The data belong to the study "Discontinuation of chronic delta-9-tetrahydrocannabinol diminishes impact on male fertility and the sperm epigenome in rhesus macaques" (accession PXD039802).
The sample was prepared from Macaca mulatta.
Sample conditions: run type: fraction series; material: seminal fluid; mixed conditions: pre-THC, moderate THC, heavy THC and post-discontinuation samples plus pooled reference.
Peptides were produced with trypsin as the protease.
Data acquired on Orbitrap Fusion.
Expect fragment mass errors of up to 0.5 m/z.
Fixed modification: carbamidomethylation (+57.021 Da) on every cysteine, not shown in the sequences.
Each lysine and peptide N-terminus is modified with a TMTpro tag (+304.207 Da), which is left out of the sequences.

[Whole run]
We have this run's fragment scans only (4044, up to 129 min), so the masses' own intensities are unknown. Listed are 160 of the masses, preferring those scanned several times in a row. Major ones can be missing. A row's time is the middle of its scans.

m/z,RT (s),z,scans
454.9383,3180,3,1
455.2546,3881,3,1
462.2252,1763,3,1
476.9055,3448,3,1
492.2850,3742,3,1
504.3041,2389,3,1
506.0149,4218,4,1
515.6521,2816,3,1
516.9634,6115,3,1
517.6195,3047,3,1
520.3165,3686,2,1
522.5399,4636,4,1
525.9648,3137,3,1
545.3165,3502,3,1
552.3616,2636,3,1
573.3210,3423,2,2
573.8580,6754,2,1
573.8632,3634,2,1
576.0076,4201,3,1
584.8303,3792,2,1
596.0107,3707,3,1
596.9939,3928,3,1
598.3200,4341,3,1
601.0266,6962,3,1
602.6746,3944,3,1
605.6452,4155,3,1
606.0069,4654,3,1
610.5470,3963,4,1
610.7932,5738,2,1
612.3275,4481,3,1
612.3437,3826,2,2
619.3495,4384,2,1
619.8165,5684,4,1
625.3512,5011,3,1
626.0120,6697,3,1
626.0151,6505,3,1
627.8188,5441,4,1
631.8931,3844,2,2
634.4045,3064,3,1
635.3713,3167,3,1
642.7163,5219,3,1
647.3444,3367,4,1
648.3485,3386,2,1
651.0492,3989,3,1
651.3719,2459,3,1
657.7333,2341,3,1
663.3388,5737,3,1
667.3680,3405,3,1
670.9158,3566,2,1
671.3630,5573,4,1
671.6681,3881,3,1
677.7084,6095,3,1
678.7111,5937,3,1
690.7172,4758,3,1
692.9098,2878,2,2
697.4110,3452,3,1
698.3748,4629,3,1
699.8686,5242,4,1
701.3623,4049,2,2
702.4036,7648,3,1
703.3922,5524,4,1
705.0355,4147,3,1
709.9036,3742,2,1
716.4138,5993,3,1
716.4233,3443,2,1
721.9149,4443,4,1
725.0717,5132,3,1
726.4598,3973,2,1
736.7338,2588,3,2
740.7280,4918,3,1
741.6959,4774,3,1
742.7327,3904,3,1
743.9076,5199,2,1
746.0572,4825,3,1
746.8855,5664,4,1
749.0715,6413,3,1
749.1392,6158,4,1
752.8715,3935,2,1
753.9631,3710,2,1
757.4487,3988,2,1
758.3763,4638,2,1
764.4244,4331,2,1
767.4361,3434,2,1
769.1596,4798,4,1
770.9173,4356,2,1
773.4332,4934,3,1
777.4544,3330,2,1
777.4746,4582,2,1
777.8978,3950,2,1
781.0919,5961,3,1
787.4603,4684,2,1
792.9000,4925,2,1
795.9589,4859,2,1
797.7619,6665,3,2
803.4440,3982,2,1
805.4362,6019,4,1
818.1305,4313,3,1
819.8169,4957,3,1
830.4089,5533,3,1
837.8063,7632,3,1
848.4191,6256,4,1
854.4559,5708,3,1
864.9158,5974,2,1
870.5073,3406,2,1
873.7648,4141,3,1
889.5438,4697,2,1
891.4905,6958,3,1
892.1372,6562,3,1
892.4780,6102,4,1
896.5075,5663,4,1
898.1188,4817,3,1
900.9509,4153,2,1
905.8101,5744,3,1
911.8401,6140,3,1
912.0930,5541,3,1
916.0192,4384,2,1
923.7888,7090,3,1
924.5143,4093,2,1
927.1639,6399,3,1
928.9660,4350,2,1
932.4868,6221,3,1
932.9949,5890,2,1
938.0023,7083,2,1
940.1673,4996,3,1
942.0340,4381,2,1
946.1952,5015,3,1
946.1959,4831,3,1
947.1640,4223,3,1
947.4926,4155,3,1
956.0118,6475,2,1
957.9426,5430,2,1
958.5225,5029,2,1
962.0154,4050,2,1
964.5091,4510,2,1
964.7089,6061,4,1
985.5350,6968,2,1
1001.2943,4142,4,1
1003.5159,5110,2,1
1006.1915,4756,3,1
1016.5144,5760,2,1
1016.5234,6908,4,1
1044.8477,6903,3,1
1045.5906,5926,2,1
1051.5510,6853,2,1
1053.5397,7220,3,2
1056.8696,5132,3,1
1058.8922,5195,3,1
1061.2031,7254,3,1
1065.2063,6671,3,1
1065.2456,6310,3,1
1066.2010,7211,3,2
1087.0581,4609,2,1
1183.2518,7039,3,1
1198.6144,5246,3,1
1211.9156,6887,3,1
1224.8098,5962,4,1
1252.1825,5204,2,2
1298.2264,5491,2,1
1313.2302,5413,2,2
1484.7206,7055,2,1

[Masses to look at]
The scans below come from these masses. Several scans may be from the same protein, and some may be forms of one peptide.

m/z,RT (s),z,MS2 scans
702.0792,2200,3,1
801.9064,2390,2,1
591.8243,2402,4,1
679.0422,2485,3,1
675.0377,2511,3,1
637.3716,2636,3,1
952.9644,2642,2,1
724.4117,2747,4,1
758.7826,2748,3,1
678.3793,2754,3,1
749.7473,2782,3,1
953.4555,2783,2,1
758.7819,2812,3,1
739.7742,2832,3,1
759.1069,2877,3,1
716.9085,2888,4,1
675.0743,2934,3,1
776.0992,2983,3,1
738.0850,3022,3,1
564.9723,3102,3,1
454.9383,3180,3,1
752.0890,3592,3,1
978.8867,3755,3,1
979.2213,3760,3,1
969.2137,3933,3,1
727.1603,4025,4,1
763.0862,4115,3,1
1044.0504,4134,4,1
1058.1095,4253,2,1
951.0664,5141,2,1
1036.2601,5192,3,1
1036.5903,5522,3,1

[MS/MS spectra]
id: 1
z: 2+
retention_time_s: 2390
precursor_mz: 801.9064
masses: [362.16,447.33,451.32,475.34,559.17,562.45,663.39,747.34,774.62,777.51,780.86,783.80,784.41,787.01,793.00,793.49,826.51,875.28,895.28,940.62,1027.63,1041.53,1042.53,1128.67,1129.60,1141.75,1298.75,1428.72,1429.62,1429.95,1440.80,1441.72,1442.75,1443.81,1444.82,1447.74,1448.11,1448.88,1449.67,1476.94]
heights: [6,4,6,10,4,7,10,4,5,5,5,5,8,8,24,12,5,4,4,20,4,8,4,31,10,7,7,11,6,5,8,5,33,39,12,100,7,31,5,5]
Shortlist:
#1 GISSQYSNTGER - high, 99%
From: Semenogelin II (A0A5F8AN13)
Peak identities: 362.16 (b1) | 447.33 (a2) | 475.34 (b2) | 562.45 (b3) | 663.39 (y6) | 777.51 (b5) | 793.00 (prec-H2O(2+)) | 826.51 (y7) | 940.62 (b6) | 1027.63 (b7) | 1041.53 (y9) | 1042.53 (y9 M+1) | 1128.67 (y10) | 1129.60 (y10 M+1) | 1141.75 (b8) | 1428.72 (b11) | 1429.62 (b11 M+1)

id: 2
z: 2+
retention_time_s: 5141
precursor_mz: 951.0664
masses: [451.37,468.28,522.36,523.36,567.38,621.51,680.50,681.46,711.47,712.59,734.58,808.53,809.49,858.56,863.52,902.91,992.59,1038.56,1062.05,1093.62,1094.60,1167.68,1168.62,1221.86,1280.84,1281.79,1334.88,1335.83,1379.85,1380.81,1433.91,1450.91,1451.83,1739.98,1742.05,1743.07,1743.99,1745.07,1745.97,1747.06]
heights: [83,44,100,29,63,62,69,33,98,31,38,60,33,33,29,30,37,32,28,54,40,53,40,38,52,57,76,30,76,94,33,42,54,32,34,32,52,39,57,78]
Shortlist:
#1 YVLQTEELVAK - high, 99%
From: Semenogelin II (A0A5F8AN13)
Peak identities: 451.37 (y1) | 468.28 (b1) | 522.36 (y2) | 523.36 (y2 M+1) | 567.38 (b2) | 621.51 (y3) | 680.50 (b3) | 681.46 (b3 M+1) | 734.58 (y4) | 808.53 (b4) | 809.49 (b4 M+1) | 863.52 (y5) | 992.59 (y6) | 1038.56 (b6) | 1093.62 (y7) | 1094.60 (y7 M+1) | 1167.68 (b7) | 1168.62 (b7 M+1) | 1221.86 (y8) | 1280.84 (b8) | 1334.88 (y9) | 1335.83 (y9 M+1) | 1379.85 (b9) | 1433.91 (y10) | 1450.91 (b10)

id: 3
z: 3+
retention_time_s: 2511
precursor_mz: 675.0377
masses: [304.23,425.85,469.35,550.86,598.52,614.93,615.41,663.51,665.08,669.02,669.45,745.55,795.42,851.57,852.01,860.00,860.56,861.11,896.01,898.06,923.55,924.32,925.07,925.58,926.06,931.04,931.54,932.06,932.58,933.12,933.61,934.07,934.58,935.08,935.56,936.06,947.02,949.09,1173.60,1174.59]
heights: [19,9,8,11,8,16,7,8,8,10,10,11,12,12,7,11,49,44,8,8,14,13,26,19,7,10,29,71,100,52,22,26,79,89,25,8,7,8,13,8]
Shortlist:
#1 KISYQSSSTEER - high, 99%
From: Semenogelin II (A0A5F8AN13)
Peak identities: 304.23 (y2) | 425.85 (b2(2+)) | 469.35 (b3(2+)) | 550.86 (b4(2+)) | 614.93 (b5(2+)) | 669.45 (prec-H2O(3+)) | 745.55 (b8(2+)) | 795.42 (y7) | 851.57 (b10-H2O(2+)) | 860.56 (b10(2+)) | 923.55 (y8) | 925.07 (b11(2+)) | 1173.60 (y10) | 1174.59 (y10 M+1)

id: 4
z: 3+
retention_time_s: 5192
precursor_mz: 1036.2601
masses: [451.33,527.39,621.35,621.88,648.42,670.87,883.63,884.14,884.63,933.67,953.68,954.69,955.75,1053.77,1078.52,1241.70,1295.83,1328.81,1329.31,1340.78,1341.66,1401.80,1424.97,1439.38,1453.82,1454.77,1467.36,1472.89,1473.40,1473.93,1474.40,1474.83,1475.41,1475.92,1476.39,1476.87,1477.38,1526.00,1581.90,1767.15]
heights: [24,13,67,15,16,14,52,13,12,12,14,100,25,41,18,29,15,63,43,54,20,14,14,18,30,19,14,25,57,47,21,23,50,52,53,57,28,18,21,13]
Shortlist:
#1 TQGGSQTNYVLQTEELVAKK - high, 99%
From: Semenogelin II (A0A5F8AN13)
Peak identities: 451.33 (y1) | 527.39 (y4(2+)) | 621.35 (b9(2+)) | 648.42 (b4) | 670.87 (b10(2+)) | 883.63 (y2) | 884.14 (y10(2+)) | 933.67 (y11(2+)) | 954.69 (y3) | 955.75 (y3 M+1) | 1053.77 (y4) | 1078.52 (b8) | 1241.70 (b9) | 1295.83 (y6) | 1328.81 (b19(2+)) | 1340.78 (b10) | 1341.66 (b10 M+1) | 1424.97 (y7) | 1453.82 (b11) | 1454.77 (b11 M+1) | 1526.00 (y8) | 1581.90 (b12) | 1767.15 (y10)

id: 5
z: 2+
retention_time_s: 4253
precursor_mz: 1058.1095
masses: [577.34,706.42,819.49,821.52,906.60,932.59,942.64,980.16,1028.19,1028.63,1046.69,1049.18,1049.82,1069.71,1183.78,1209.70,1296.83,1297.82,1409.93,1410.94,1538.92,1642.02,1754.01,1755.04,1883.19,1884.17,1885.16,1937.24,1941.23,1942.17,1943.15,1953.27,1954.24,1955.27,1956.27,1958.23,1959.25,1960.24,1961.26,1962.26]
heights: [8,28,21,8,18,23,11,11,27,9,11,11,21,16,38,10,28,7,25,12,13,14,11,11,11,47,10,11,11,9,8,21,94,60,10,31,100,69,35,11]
Shortlist:
#1 GSQELLNYKLEGR - high, 99%
From: Semenogelin II (A0A5F8AN13)
Peak identities: 577.34 (b3) | 706.42 (b4) | 819.49 (b5) | 821.52 (b9(2+)) | 906.60 (y5) | 932.59 (b6) | 942.64 (b11(2+)) | 1028.63 (b7-H2O) | 1046.69 (b7) | 1049.18 (prec-H2O(2+)) | 1069.71 (y6) | 1183.78 (y7) | 1209.70 (b8) | 1296.83 (y8) | 1297.82 (y8 M+1) | 1409.93 (y9) | 1410.94 (y9 M+1) | 1538.92 (y10) | 1642.02 (b9) | 1754.01 (y12) | 1884.17 (b11) | 1885.16 (b11 M+1) | 1941.23 (b12) | 1942.17 (b12 M+1)

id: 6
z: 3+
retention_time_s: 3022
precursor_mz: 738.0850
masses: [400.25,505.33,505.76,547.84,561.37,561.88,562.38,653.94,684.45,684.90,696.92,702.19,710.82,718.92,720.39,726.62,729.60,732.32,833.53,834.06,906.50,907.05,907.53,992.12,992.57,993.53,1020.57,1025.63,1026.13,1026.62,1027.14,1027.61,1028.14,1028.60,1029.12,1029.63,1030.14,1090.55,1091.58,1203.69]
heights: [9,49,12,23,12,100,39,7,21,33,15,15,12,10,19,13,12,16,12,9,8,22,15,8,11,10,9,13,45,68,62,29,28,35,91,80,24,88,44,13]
Shortlist:
#1 SKGQLPSGSSQFPQR - fairly high, 90%
From: Semenogelin II (A0A5F8AN13)
Peak identities: 400.25 (y3) | 505.33 (b4(2+)) | 561.88 (b5(2+)) | 653.94 (b7(2+)) | 732.32 (prec-H2O(3+)) | 833.53 (b11(2+)) | 906.50 (y8) | 907.05 (b12(2+)) | 992.57 (b4-NH3) | 1090.55 (y10) | 1091.58 (y10 M+1) | 1203.69 (y11)

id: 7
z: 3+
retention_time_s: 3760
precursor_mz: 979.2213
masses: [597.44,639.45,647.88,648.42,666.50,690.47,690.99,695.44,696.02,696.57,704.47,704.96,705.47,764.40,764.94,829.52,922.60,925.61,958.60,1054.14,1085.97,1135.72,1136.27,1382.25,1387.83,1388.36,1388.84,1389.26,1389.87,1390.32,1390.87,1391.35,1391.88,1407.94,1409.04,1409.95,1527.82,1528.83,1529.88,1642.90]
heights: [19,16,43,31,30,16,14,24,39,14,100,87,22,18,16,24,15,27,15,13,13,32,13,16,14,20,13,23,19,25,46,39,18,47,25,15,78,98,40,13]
Shortlist:
#1 SQKQITIPSQEQEYSQK at M+1 - low, 55%
#2 SQKQITIPSQ(deam)EQEYSQK - very low, 30%
The extra dalton could be deamidation or an isotope peak.
From: Semenogelin II (A0A5F8AN13), if the peptide is right
Peak identities (top candidate): 597.44 (b5(2+)) | 647.88 (b6(2+)) | 666.50 (y3) | 704.47 (b7(2+)) | 764.40 (y10(2+)) | 829.52 (y4) | 958.60 (y5) | 1389.87 (b7-H2O) | 1390.87 (b7-NH3) | 1407.94 (b7) | 1409.04 (b7 M+1) | 1527.82 (y10)

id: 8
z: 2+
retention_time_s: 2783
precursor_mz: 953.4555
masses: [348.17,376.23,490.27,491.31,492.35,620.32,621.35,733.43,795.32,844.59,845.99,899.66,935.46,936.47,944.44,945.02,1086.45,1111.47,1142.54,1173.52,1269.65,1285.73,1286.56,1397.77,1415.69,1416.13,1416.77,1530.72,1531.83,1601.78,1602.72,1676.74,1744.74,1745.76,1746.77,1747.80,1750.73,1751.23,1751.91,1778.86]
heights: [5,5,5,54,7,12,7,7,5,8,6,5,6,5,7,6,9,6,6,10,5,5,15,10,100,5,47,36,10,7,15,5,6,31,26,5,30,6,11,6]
Shortlist:
#1 AN(deam)EISYQSSSTEER - high, 99%
From: Semenogelin II (A0A5F8AN13)
Peak identities: 348.17 (a1) | 376.23 (b1) | 491.31 (b2) | 492.35 (b2 M+1) | 620.32 (b3) | 621.35 (y5) | 733.43 (b4) | 795.32 (y7) | 944.44 (prec-H2O(2+)) | 1086.45 (y9) | 1111.47 (b7) | 1173.52 (y10) | 1269.65 (y11-NH3) | 1285.73 (b9) | 1286.56 (y11) | 1397.77 (y12-H2O) | 1415.69 (y12) | 1530.72 (y13) | 1531.83 (y13 M+1) | 1602.72 (b12)

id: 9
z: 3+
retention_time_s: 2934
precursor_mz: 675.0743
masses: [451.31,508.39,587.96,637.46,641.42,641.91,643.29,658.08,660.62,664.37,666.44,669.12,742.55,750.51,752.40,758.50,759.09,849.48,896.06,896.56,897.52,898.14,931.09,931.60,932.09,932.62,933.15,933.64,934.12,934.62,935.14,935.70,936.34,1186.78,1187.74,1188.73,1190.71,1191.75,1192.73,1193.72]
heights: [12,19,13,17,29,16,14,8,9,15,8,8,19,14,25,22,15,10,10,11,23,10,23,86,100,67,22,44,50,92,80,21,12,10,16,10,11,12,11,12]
Shortlist:
#1 SQTEVKAYGK - fairly high, 90%
From: Semenogelin II (A0A5F8AN13)
Peak identities: 451.31 (y1) | 508.39 (y2) | 587.96 (y5(2+)) | 637.46 (y6(2+)) | 641.42 (b6(2+)) | 742.55 (y4) | 750.51 (b4) | 752.40 (y8(2+)) | 758.50 (b8(2+)) | 849.48 (b5)

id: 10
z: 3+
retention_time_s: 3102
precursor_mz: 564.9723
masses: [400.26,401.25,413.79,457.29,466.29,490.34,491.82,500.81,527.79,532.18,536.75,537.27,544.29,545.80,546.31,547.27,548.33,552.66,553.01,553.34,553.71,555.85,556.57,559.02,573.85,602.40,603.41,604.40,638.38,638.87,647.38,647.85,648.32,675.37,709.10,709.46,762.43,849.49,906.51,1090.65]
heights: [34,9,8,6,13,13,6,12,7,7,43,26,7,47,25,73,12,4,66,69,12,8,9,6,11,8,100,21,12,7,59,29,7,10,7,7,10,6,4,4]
Compared with scan 6, this peptide measures about 519.34 Da lighter. Shared peaks include scan 6's y3, y8 and y10. Moved by the same mass, divided by the ion's charge: scan 6's b11(2+) to 573.85 (b9(2+) here), b12(2+) to 647.38 (b10(2+) here).
Shortlist:
#1 GQLPSGSSQFPQR - high, 99%
From: Semenogelin II (A0A5F8AN13)
Peak identities: 400.26 (y3) | 401.25 (y3 M+1) | 413.79 (b6-H2O(2+)) | 457.29 (b7-H2O(2+)) | 466.29 (b7(2+)) | 490.34 (b2) | 500.81 (b8-H2O(2+)) | 536.75 (y10-H2O(2+)) | 545.80 (y10(2+)) | 547.27 (y4) | 548.33 (y4 M+1) | 559.02 (prec-H2O(3+)) | 573.85 (b9(2+)) | 602.40 (y11(2+)) | 603.41 (b3) | 604.40 (b3 M+1) | 638.38 (b10-H2O(2+)) | 647.38 (b10(2+)) | 675.37 (y5) | 762.43 (y6) | 849.49 (y7) | 906.51 (y8) | 1090.65 (y10)

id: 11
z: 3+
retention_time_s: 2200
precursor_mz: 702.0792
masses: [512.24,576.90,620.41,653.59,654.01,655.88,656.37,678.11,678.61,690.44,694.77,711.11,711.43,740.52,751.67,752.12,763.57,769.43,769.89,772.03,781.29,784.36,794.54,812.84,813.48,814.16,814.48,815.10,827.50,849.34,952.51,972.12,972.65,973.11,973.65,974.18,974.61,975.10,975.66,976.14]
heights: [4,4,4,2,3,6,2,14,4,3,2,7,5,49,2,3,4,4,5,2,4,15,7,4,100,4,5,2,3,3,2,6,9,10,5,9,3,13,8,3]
Shortlist:
#1 SKEQASASGAQK - medium, 80%
From: Semenogelin II (A0A5F8AN13), if the peptide is right
Peak identities: 512.24 (y8(2+)) | 620.41 (b6(2+)) | 794.54 (y5) | 827.50 (b11(2+)) | 952.51 (y7)

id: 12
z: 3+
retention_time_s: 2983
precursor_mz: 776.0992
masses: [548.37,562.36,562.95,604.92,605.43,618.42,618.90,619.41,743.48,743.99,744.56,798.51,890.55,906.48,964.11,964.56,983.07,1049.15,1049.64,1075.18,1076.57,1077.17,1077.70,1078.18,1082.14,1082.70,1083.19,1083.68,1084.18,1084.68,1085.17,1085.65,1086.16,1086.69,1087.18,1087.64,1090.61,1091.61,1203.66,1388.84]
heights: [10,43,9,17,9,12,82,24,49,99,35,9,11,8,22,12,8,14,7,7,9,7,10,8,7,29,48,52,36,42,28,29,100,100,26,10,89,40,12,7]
Against scan 6, this peptide measures about 114.04 Da heavier. Shared peaks include that scan's y8, y10 and y11. Shifted by that mass, divided by the ion's charge: scan 6's b4(2+) to 562.36 (b6(2+) here), b5(2+) to 618.90 (b7(2+) here), b11(2+) to 890.55 (b13(2+) here), b12(2+) to 964.11 (b14(2+) here).
Shortlist:
#1 GGSKGQLPSGSSQFPQR - high, 99%
From: Semenogelin II (A0A5F8AN13)
Peak identities: 562.36 (b6(2+)) | 618.90 (b7(2+)) | 890.55 (b13(2+)) | 906.48 (y8) | 964.11 (b14(2+)) | 983.07 (y16(2+)) | 1076.57 (b16(2+)) | 1090.61 (y10) | 1091.61 (y10 M+1) | 1203.66 (y11) | 1388.84 (y13)

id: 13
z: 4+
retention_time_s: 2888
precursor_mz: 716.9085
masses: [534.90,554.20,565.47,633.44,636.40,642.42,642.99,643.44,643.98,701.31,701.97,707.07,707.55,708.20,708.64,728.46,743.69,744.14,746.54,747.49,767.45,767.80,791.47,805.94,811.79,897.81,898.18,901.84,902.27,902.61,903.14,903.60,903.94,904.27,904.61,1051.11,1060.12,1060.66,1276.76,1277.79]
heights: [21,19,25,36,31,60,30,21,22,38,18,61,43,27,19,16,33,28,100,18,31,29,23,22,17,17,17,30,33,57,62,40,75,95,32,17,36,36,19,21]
Shortlist:
#1 QVTIPSQEQEHSQKANK - high, 99%
From: Semenogelin II (A0A5F8AN13)
Peak identities: 534.90 (y4(2+)) | 565.47 (y2) | 633.44 (b3) | 636.40 (y3) | 642.42 (y6(2+)) | 728.46 (b4-H2O) | 744.14 (b14(3+)) | 746.54 (b4) | 747.49 (b4 M+1) | 767.80 (b15(3+)) | 791.47 (b11(2+)) | 811.79 (y16(3+)) | 904.27 (y10(2+)) | 1051.11 (y13-H2O(2+)) | 1060.12 (y13(2+))

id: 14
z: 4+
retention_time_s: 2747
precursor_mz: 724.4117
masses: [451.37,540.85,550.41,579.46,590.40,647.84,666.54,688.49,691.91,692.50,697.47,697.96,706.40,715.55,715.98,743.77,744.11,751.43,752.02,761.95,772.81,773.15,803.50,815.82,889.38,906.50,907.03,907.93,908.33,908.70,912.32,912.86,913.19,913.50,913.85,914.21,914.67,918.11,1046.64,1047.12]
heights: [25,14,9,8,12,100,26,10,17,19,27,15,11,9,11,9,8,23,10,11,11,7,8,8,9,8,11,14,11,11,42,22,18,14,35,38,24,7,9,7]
Shortlist:
#1 SQKQVTIPSQEQEHSQK - high, 99%
From: Semenogelin II (A0A5F8AN13)
Peak identities: 451.37 (y1) | 540.85 (b4(2+)) | 579.46 (y2) | 590.40 (b5(2+)) | 666.54 (y3) | 697.47 (b7(2+)) | 751.43 (y10(2+)) | 773.15 (b15(3+)) | 803.50 (y4) | 815.82 (b16(3+)) | 907.93 (y13(2+)) | 918.11 (b11(2+)) | 1046.64 (b13(2+))

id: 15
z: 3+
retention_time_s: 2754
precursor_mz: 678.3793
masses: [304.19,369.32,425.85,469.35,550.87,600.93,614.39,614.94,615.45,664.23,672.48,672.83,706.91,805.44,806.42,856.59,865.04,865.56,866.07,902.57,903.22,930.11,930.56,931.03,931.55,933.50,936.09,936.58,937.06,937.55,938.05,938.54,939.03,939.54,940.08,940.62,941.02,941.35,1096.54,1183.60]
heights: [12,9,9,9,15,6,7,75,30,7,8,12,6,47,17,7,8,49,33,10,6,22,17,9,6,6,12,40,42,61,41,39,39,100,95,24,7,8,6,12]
Shortlist:
#1 KISYQPSSTEER - high, 99%
From: Semenogelin II (A0A5F8AN13)
Peak identities: 304.19 (y2) | 369.32 (b1(2+)) | 425.85 (b2(2+)) | 469.35 (b3(2+)) | 550.87 (b4(2+)) | 614.94 (b5(2+)) | 672.83 (prec-H2O(3+)) | 706.91 (b7(2+)) | 805.44 (y7) | 806.42 (y7 M+1) | 856.59 (b10-H2O(2+)) | 865.56 (b10(2+)) | 930.11 (b11(2+)) | 933.50 (y8) | 937.55 (b3) | 1096.54 (y9) | 1183.60 (y10)

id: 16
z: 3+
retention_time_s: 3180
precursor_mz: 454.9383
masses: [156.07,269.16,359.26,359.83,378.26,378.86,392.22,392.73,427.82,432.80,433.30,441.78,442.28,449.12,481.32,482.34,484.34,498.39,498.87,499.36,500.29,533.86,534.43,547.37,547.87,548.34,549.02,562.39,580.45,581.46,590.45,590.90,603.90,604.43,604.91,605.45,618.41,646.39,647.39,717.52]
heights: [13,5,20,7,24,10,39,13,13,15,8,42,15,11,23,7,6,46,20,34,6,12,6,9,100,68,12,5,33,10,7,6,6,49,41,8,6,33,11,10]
Shortlist:
#1 GHFHVIVIH - high, 99%
From: Semenogelin II (A0A5F8AN13)
Peak identities: 156.07 (y1) | 269.16 (y2) | 359.26 (y6(2+)) | 392.22 (b4(2+)) | 432.80 (y7(2+) or b5-H2O(2+)) | 441.78 (b5(2+)) | 449.12 (prec-H2O(3+)) | 481.32 (y4 or b2-H2O) | 498.39 (b6(2+)) | 547.87 (b7(2+)) | 580.45 (y5) | 581.46 (y5 M+1) | 604.43 (b8(2+)) | 618.41 (a3) | 646.39 (b3) | 647.39 (b3 M+1) | 717.52 (y6)

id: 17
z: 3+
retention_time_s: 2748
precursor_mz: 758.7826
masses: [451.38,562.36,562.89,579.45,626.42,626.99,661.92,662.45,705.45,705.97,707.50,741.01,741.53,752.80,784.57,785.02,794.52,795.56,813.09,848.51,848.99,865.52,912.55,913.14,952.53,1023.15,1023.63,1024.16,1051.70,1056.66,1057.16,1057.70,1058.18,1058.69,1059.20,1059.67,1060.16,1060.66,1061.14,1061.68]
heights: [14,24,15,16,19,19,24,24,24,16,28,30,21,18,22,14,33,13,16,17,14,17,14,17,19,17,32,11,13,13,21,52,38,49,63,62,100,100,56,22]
Shortlist:
#1 GLSKEQASASGAQK - high, 99%
From: Semenogelin II (A0A5F8AN13)
Peak identities: 451.38 (y1) | 579.45 (y2) | 626.42 (b6(2+)) | 661.92 (b7(2+)) | 705.45 (b8(2+)) | 707.50 (y4) | 741.01 (b9(2+)) | 752.80 (prec-H2O(3+)) | 784.57 (b10(2+)) | 794.52 (y5) | 795.56 (y5 M+1) | 813.09 (b11(2+)) | 865.52 (y6) | 912.55 (b13(2+)) | 952.53 (y7) | 1023.63 (y8)

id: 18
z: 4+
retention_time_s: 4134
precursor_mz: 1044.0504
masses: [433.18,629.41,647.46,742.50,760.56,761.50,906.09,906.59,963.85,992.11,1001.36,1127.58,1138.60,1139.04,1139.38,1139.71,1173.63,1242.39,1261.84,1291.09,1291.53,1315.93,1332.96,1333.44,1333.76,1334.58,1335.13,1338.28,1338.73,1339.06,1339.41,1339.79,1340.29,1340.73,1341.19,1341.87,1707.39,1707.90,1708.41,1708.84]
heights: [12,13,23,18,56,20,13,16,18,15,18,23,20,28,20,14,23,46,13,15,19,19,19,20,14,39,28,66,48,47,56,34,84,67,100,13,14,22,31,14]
Shortlist:
#1 QITIPSQEQEYSQKAN(deam)KISYQSSSTEER - very low, 30%
#2 QITIPSQEQEYSQ(deam)KANKISYQSSSTEER - very low, 15%
#3 QITIPSQ(deam)EQEYSQKANKISYQSSSTEER - very low, 10%
#4 QITIPSQEQ(deam)EYSQKANKISYQSSSTEER - very low, 10%
The doubt is over which residue is modified.
From: Semenogelin II (A0A5F8AN13), if the peptide is right
Peak identities (top candidate): 433.18 (y3 or b1) | 629.41 (b3-H2O) | 647.46 (b3) | 742.50 (b4-H2O) | 760.56 (b4) | 761.50 (b4 M+1) | 906.09 (y18(3+)) | 1001.36 (b18(3+)) | 1139.04 (y24(3+)) | 1173.63 (y10) | 1291.09 (b26(3+)) | 1707.39 (y24(2+))

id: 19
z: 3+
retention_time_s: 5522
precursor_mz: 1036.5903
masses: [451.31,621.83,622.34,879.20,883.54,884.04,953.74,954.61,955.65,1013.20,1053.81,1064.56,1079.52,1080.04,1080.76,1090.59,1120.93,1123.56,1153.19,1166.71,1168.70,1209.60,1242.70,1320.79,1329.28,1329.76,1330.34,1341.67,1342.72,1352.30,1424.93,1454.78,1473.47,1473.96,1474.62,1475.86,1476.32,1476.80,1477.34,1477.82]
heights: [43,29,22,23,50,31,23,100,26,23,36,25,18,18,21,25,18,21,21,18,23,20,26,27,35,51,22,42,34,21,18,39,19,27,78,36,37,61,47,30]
Relative to scan 4, the neutral mass is about 0.99 Da heavier. Shared peaks include scan 4's b9(2+), b19(2+), y1, y2, y3, y4, y7 and y10(2+).
Shortlist:
#1 TQGGSQTN(deam)YVLQTEELVAKK - low, 55%
#2 TQ(deam)GGSQTNYVLQTEELVAKK - very low, 20%
#3 TQGGSQ(deam)TNYVLQTEELVAKK - very low, 20%
The doubt is over which residue is modified.
From: Semenogelin II (A0A5F8AN13)
Peak identities (top candidate): 451.31 (y1) | 621.83 (b9(2+)) | 883.54 (y2) | 884.04 (y10(2+)) | 954.61 (y3) | 955.65 (y3 M+1) | 1053.81 (y4) | 1079.52 (b8) | 1123.56 (y14(2+)) | 1166.71 (y5) | 1242.70 (b9) | 1329.28 (b19(2+)) | 1341.67 (b10) | 1342.72 (b10 M+1) | 1424.93 (y7) | 1454.78 (b11)

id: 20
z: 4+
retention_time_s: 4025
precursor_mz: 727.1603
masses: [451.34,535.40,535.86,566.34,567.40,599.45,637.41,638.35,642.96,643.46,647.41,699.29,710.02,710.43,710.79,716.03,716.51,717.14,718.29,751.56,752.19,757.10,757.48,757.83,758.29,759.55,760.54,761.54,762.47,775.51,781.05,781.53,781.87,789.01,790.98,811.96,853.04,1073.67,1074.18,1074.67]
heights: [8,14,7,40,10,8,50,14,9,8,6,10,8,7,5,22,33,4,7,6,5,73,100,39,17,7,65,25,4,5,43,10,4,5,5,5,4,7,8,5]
Shortlist:
#1 QITIPSQEQEYSQKAN(deam)K - fairly high, 95%
From: Semenogelin II (A0A5F8AN13)
Peak identities: 451.34 (y1) | 535.40 (y4(2+)) | 566.34 (y2) | 567.40 (y2 M+1) | 599.45 (y5(2+)) | 637.41 (y3) | 638.35 (y3 M+1) | 642.96 (y6(2+)) | 647.41 (b3) | 716.51 (y13(3+)) | 760.54 (b4) | 761.54 (b4 M+1) | 789.01 (y8(2+)) | 853.04 (y9(2+)) | 1073.67 (y13(2+))

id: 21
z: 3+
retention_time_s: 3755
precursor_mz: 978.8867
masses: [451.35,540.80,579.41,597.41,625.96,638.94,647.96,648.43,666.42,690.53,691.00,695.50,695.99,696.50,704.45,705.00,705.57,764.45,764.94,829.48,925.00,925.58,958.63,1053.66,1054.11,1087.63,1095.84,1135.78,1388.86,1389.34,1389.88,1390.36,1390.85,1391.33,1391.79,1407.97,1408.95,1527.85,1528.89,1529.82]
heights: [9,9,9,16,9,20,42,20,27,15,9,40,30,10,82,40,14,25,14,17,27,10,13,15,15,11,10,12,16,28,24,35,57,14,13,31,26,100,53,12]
Shortlist:
#1 SQKQITIPSQEQEYSQK - high, 99%
From: Semenogelin II (A0A5F8AN13)
Peak identities: 451.35 (y1) | 540.80 (b4(2+)) | 579.41 (y2) | 597.41 (b5(2+)) | 647.96 (b6(2+)) | 666.42 (y3) | 704.45 (b7(2+)) | 764.45 (y10(2+)) | 829.48 (y4) | 925.00 (b11(2+)) | 958.63 (y5) | 1053.66 (b13(2+)) | 1389.88 (b7-H2O) | 1390.85 (b7-NH3) | 1407.97 (b7) | 1408.95 (b7 M+1) | 1527.85 (y10) | 1528.89 (y10 M+1)

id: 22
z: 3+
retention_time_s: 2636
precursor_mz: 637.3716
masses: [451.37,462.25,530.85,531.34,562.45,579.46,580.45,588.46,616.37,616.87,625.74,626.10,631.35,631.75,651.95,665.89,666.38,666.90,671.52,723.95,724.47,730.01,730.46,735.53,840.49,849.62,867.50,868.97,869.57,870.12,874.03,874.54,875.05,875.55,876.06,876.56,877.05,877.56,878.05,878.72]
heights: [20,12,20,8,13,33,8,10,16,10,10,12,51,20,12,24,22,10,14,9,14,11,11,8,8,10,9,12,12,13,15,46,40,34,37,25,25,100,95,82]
Shortlist:
#1 RLHYGENGVQK at M+1 - high, 98%
From: Semenogelin II (A0A5F8AN13)
Peak identities: 451.37 (y1) | 530.85 (b6(2+)) | 579.46 (y2) | 580.45 (y2 M+1) | 616.37 (b8(2+)) | 631.35 (prec-H2O(3+)) | 665.89 (b9(2+)) | 730.01 (b10(2+)) | 735.53 (y4) | 849.62 (y5) | 874.54 (b4)

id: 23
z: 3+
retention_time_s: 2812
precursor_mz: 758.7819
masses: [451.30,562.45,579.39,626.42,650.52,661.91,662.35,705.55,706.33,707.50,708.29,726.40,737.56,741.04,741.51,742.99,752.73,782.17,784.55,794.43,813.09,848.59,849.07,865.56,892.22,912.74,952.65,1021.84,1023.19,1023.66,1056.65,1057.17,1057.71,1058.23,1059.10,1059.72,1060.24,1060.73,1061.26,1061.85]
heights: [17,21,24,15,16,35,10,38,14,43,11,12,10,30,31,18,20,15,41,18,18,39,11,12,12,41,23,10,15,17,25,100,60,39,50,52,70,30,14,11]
The same precursor as scan 17. Recurring here: that scan's b13(2+), y1, y2, y4, y5, y6, y7 and y8.
Shortlist:
#1 GLSKEQASASGAQK - high, 99%
From: Semenogelin II (A0A5F8AN13)
Peak identities: 451.30 (y1) | 579.39 (y2) | 626.42 (b6(2+)) | 650.52 (y3) | 661.91 (b7(2+)) | 705.55 (b8(2+)) | 707.50 (y4) | 741.04 (b9(2+)) | 784.55 (b10(2+)) | 794.43 (y5) | 813.09 (b11(2+)) | 848.59 (b12(2+)) | 865.56 (y6) | 912.74 (b13(2+)) | 952.65 (y7) | 1023.66 (y8)

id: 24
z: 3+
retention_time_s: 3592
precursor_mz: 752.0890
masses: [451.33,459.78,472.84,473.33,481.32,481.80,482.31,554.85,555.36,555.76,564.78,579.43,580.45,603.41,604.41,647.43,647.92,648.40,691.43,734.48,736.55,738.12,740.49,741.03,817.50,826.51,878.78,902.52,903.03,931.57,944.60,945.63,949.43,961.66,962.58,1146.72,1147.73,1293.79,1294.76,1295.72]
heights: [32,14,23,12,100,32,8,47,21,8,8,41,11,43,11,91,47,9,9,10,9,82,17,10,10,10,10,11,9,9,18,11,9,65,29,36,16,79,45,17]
Shortlist:
#1 GQLPSGSSQFPQR(cit)QK - low, 40%
#2 GQLPSGSSQFPQ(deam)RQK - very low, 30%
#3 GQLPSGSSQFPQRQ(deam)K - very low, 15%
The doubt is over which residue is modified.
From: Semenogelin II (A0A5F8AN13)
Peak identities (top candidate): 451.33 (y1) | 473.33 (b2-NH3) | 481.32 (y5(2+)) | 554.85 (y6(2+)) | 564.78 (b9-H2O(2+)) | 579.43 (y2) | 580.45 (y2 M+1) | 603.41 (b3) | 604.41 (b3 M+1) | 647.43 (b10(2+)) | 734.48 (y10(2+)) | 736.55 (y3) | 817.50 (y12-H2O(2+)) | 826.51 (y12(2+) or b6-H2O) | 902.52 (b14(2+)) | 931.57 (b7) | 944.60 (y5-NH3) | 945.63 (y5-NH3 M+1) | 961.66 (y5) | 962.58 (y5 M+1) | 1146.72 (b9) | 1147.73 (b9 M+1) | 1293.79 (b10) | 1294.76 (b10 M+1)

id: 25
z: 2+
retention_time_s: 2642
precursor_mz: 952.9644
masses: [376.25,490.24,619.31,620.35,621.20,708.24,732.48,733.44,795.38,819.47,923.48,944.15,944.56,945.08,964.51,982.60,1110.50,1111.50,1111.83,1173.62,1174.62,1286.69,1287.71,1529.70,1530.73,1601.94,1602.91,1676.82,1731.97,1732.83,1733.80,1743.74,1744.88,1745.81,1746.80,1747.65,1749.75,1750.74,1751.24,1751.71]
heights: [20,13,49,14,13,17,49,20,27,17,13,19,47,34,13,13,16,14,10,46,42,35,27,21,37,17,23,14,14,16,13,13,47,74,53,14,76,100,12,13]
Against scan 8, the neutral mass is about 0.98 Da lighter. Shared peaks include scan 8's b1, y7, y10 and y11.
Shortlist:
#1 ANEISYQSSSTEER - high, 99%
From: Semenogelin II (A0A5F8AN13)
Peak identities: 376.25 (b1) | 490.24 (b2) | 619.31 (b3) | 620.35 (b3 M+1) | 708.24 (y6) | 732.48 (b4) | 733.44 (b4 M+1) | 795.38 (y7) | 819.47 (b5) | 923.48 (y8) | 944.15 (prec-H2O(2+)) | 964.51 (b6-H2O) | 982.60 (b6) | 1110.50 (b7) | 1111.50 (b7 M+1) | 1173.62 (y10) | 1174.62 (y10 M+1) | 1286.69 (y11) | 1287.71 (y11 M+1) | 1529.70 (y13) | 1601.94 (b12)

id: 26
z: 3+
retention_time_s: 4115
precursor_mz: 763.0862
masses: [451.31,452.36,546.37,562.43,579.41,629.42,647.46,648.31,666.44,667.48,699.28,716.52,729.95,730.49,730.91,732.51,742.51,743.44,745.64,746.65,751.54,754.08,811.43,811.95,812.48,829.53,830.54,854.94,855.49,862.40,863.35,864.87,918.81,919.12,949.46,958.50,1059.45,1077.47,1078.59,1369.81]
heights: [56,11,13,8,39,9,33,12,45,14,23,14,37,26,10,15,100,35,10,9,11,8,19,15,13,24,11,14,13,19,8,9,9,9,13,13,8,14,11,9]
Relative to scan 21, the neutral mass is about 647.40 Da lighter. Shared peaks include that scan's y1, y2, y3, y4 and y5. Moved by the same mass, divided by the ion's charge: scan 21's b13(2+) to 729.95 (b10(2+) here).
Shortlist:
#1 QITIPSQEQEYSQK - high, 99%
From: Semenogelin II (A0A5F8AN13)
Peak identities: 451.31 (y1) | 452.36 (y1 M+1) | 546.37 (b2) | 562.43 (y2-NH3) | 579.41 (y2) | 629.42 (b3-H2O) | 647.46 (b3) | 648.31 (b3 M+1) | 666.44 (y3) | 667.48 (y3 M+1) | 729.95 (b10(2+)) | 732.51 (a4) | 742.51 (b4-H2O) | 743.44 (b4-H2O M+1) | 811.43 (b11(2+) or y4-H2O) | 829.53 (y4) | 830.54 (y4 M+1) | 854.94 (b12(2+)) | 919.12 (b13(2+) or y13-H2O(2+)) | 958.50 (y5)

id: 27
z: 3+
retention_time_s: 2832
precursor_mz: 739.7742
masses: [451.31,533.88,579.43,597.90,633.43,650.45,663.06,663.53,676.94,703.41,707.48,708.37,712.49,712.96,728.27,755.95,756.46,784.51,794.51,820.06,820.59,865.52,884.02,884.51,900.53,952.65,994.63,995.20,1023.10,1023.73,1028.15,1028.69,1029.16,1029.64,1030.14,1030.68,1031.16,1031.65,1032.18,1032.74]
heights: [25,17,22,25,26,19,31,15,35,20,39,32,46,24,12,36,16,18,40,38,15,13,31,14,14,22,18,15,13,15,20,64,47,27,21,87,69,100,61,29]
Against scan 23, the neutral mass is about 57.02 Da lighter. Shared peaks include that scan's y1, y2, y3, y4, y5, y6, y7 and y8. Shifted by that mass, divided by the ion's charge: scan 23's b6(2+) to 597.90 (b5(2+) here), b8(2+) to 676.94 (b7(2+) here), b9(2+) to 712.49 (b8(2+) here), b10(2+) to 755.95 (b9(2+) here), b11(2+) to 784.51 (b10(2+) here).
Shortlist:
#1 LSKEQASASGAQK - high, 99%
From: Semenogelin II (A0A5F8AN13)
Peak identities: 451.31 (y1) | 533.88 (b4(2+)) | 579.43 (y2) | 597.90 (b5(2+)) | 633.43 (b6(2+) or y3-NH3) | 650.45 (y3) | 676.94 (b7(2+)) | 703.41 (b8-H2O(2+)) | 707.48 (y4) | 712.49 (b8(2+)) | 755.95 (b9(2+)) | 784.51 (b10(2+)) | 794.51 (y5) | 820.06 (b11(2+)) | 865.52 (y6) | 884.02 (b12(2+)) | 900.53 (y12(2+)) | 952.65 (y7) | 1023.73 (y8)

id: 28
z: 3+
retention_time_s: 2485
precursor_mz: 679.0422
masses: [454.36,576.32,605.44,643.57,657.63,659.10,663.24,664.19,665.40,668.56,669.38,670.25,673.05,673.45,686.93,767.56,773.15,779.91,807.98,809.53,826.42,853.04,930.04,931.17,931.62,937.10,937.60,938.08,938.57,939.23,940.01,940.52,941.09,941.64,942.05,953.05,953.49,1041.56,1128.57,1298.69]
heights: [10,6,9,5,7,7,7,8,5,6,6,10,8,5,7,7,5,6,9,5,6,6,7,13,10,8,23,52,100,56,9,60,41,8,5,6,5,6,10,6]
Against scan 1, this peptide measures about 432.31 Da heavier. Recurring here: that scan's y6, y7, y9 and y10.
Shortlist:
#1 KGISSQYSNTGER - high, 99%
From: Semenogelin II (A0A5F8AN13)
Peak identities: 454.36 (b3(2+)) | 576.32 (y5) | 605.44 (b6(2+)) | 663.24 (y6) | 673.05 (prec-H2O(3+)) | 686.93 (b7(2+)) | 826.42 (y7) | 931.17 (b12(2+)) | 1041.56 (y9) | 1128.57 (y10) | 1298.69 (y12)

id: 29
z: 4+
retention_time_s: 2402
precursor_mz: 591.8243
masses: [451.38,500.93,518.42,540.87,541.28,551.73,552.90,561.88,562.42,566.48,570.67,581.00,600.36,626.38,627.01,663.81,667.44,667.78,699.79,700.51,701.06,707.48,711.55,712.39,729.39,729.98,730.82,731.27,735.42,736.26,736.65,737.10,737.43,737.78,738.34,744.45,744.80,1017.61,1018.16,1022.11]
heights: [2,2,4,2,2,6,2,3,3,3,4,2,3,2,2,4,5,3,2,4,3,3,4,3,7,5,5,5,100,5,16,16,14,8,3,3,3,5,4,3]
Shortlist:
#1 ANKISYQSSSTEERR - fairly high, 90%
From: Semenogelin II (A0A5F8AN13)
Peak identities: 707.48 (b7(2+))

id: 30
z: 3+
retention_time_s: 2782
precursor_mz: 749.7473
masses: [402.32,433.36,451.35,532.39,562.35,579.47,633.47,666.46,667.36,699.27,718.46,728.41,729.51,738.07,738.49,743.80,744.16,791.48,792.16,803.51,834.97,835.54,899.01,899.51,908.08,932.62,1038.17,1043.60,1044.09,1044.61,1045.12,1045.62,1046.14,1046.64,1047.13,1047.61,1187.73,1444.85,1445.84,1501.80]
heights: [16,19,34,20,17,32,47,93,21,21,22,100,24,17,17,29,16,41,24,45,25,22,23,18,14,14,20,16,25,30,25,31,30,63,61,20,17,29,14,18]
Relative to scan 14, the neutral mass is about 647.40 Da lighter. Shared peaks include scan 14's y1, y2, y3, y4 and y13(2+).
Shortlist:
#1 QVTIPSQEQEHSQK - high, 99%
From: Semenogelin II (A0A5F8AN13)
Peak identities: 402.32 (y4(2+)) | 433.36 (b1) | 451.35 (y1) | 532.39 (b2) | 562.35 (y2-NH3) | 579.47 (y2) | 633.47 (b3) | 666.46 (y3) | 667.36 (y3 M+1) | 743.80 (prec-H2O(3+)) | 791.48 (b11(2+)) | 803.51 (y4) | 834.97 (b12(2+)) | 899.01 (b13(2+) or y13-H2O(2+)) | 908.08 (y13(2+)) | 932.62 (y5) | 1043.60 (y6-NH3) | 1187.73 (b8) | 1444.85 (b10) | 1445.84 (b10 M+1) | 1501.80 (y10)

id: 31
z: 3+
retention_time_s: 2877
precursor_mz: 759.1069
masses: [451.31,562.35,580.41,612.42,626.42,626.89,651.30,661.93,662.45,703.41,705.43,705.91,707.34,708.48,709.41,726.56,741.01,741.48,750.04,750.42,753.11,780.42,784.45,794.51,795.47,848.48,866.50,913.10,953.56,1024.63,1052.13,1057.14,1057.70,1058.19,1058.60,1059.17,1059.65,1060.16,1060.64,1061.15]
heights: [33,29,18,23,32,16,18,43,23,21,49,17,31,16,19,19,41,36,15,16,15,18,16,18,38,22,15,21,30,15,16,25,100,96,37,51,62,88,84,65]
Against scan 17, this peptide measures about 0.97 Da heavier. Shared peaks include that scan's b6(2+), b7(2+), b8(2+), b9(2+), b10(2+) and y1.
Shortlist:
#1 GLSKEQASASGAQ(deam)K - high, 99%
From: Semenogelin II (A0A5F8AN13)
Peak identities: 451.31 (y1) | 580.41 (y2) | 626.42 (b6(2+)) | 651.30 (y3) | 661.93 (b7(2+)) | 705.43 (b8(2+)) | 741.01 (b9(2+)) | 753.11 (prec-H2O(3+)) | 784.45 (b10(2+)) | 795.47 (y5) | 866.50 (y6) | 913.10 (b13(2+)) | 953.56 (y7) | 1024.63 (y8)

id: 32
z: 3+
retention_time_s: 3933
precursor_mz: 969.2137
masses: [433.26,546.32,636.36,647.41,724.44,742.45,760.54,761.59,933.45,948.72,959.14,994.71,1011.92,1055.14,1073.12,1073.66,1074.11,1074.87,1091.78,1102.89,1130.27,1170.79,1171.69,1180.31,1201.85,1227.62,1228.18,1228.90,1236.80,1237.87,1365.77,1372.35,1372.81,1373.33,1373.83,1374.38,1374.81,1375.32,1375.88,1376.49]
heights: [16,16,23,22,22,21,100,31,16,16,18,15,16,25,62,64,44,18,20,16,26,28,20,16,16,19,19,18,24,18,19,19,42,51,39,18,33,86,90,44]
Shortlist:
#1 QITIPSQEQEYSQ(deam)KANK - low, 50%
#2 QITIPSQEQEYSQKANK at M+1 - very low, 20%
#3 QITIPSQEQEYSQKAN(deam)K - very low, 15%
#4 QITIPSQEQ(deam)EYSQKANK - very low, 10%
From: Semenogelin II (A0A5F8AN13)
Peak identities (top candidate): 433.26 (b1) | 546.32 (b2) | 636.36 (y3) | 647.41 (b3) | 724.44 (y7(2+)) | 742.45 (b4-H2O) | 760.54 (b4) | 761.59 (b4 M+1) | 1073.66 (y13(2+)) | 1130.27 (y14(2+)) | 1201.85 (b8) | 1228.18 (b16(2+) or y16-H2O(2+))

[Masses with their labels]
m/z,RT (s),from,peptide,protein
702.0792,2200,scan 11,SKEQASASGAQK (uncertain),"Semenogelin II (A0A5F8AN13), if the peptide is right"
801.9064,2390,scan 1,GISSQYSNTGER,Semenogelin II (A0A5F8AN13)
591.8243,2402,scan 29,ANKISYQSSSTEERR,Semenogelin II (A0A5F8AN13)
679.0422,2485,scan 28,KGISSQYSNTGER,Semenogelin II (A0A5F8AN13)
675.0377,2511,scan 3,KISYQSSSTEER,Semenogelin II (A0A5F8AN13)
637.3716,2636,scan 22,RLHYGENGVQK at M+1,Semenogelin II (A0A5F8AN13)
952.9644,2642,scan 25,ANEISYQSSSTEER,Semenogelin II (A0A5F8AN13)
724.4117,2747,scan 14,SQKQVTIPSQEQEHSQK,Semenogelin II (A0A5F8AN13)
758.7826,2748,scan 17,GLSKEQASASGAQK,Semenogelin II (A0A5F8AN13)
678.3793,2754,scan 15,KISYQPSSTEER,Semenogelin II (A0A5F8AN13)
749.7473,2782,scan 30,QVTIPSQEQEHSQK,Semenogelin II (A0A5F8AN13)
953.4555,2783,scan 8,AN(deam)EISYQSSSTEER,Semenogelin II (A0A5F8AN13)
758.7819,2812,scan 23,GLSKEQASASGAQK,Semenogelin II (A0A5F8AN13)
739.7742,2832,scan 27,LSKEQASASGAQK,Semenogelin II (A0A5F8AN13)
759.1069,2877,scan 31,GLSKEQASASGAQ(deam)K,Semenogelin II (A0A5F8AN13)
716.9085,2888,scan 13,QVTIPSQEQEHSQKANK,Semenogelin II (A0A5F8AN13)
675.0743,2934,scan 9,SQTEVKAYGK,Semenogelin II (A0A5F8AN13)
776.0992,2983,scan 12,GGSKGQLPSGSSQFPQR,Semenogelin II (A0A5F8AN13)
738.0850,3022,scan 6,SKGQLPSGSSQFPQR,Semenogelin II (A0A5F8AN13)
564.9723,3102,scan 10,GQLPSGSSQFPQR,Semenogelin II (A0A5F8AN13)
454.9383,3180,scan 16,GHFHVIVIH,Semenogelin II (A0A5F8AN13)
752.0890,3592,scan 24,GQLPSGSSQFPQR(cit)QK (site uncertain),Semenogelin II (A0A5F8AN13)
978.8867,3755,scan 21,SQKQITIPSQEQEYSQK,Semenogelin II (A0A5F8AN13)
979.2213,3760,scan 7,SQKQITIPSQEQEYSQK at M+1 (uncertain),"Semenogelin II (A0A5F8AN13), if the peptide is right"
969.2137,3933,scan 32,QITIPSQEQEYSQ(deam)KANK (modification uncertain),Semenogelin II (A0A5F8AN13)
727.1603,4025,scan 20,QITIPSQEQEYSQKAN(deam)K,Semenogelin II (A0A5F8AN13)
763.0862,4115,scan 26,QITIPSQEQEYSQK,Semenogelin II (A0A5F8AN13)
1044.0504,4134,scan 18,QITIPSQEQEYSQKAN(deam)KISYQSSSTEER (only a guess),"Semenogelin II (A0A5F8AN13), if the peptide is right"
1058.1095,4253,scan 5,GSQELLNYKLEGR,Semenogelin II (A0A5F8AN13)
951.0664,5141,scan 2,YVLQTEELVAK,Semenogelin II (A0A5F8AN13)
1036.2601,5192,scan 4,TQGGSQTNYVLQTEELVAKK,Semenogelin II (A0A5F8AN13)
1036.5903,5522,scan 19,TQGGSQTN(deam)YVLQTEELVAKK (site uncertain),Semenogelin II (A0A5F8AN13)

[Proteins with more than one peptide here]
- Scans 1, 2, 3, 4, 5, 6, 8, 9, 10, 12, 13, 14, 15, 16, 17, 19, 20, 21, 22, 23, 24, 25, 26, 27, 28, 29, 30, 31 and 32: 24 peptides of Semenogelin II (A0A5F8AN13). These scans cover residues 20-38, 96-108, 115-123, 147-159, 164-177, 180-199, 279-301, 310-319, 337-350, 380-411 and 440-459 of its 756 residues. Scans 7, 11 and 18 may belong here too.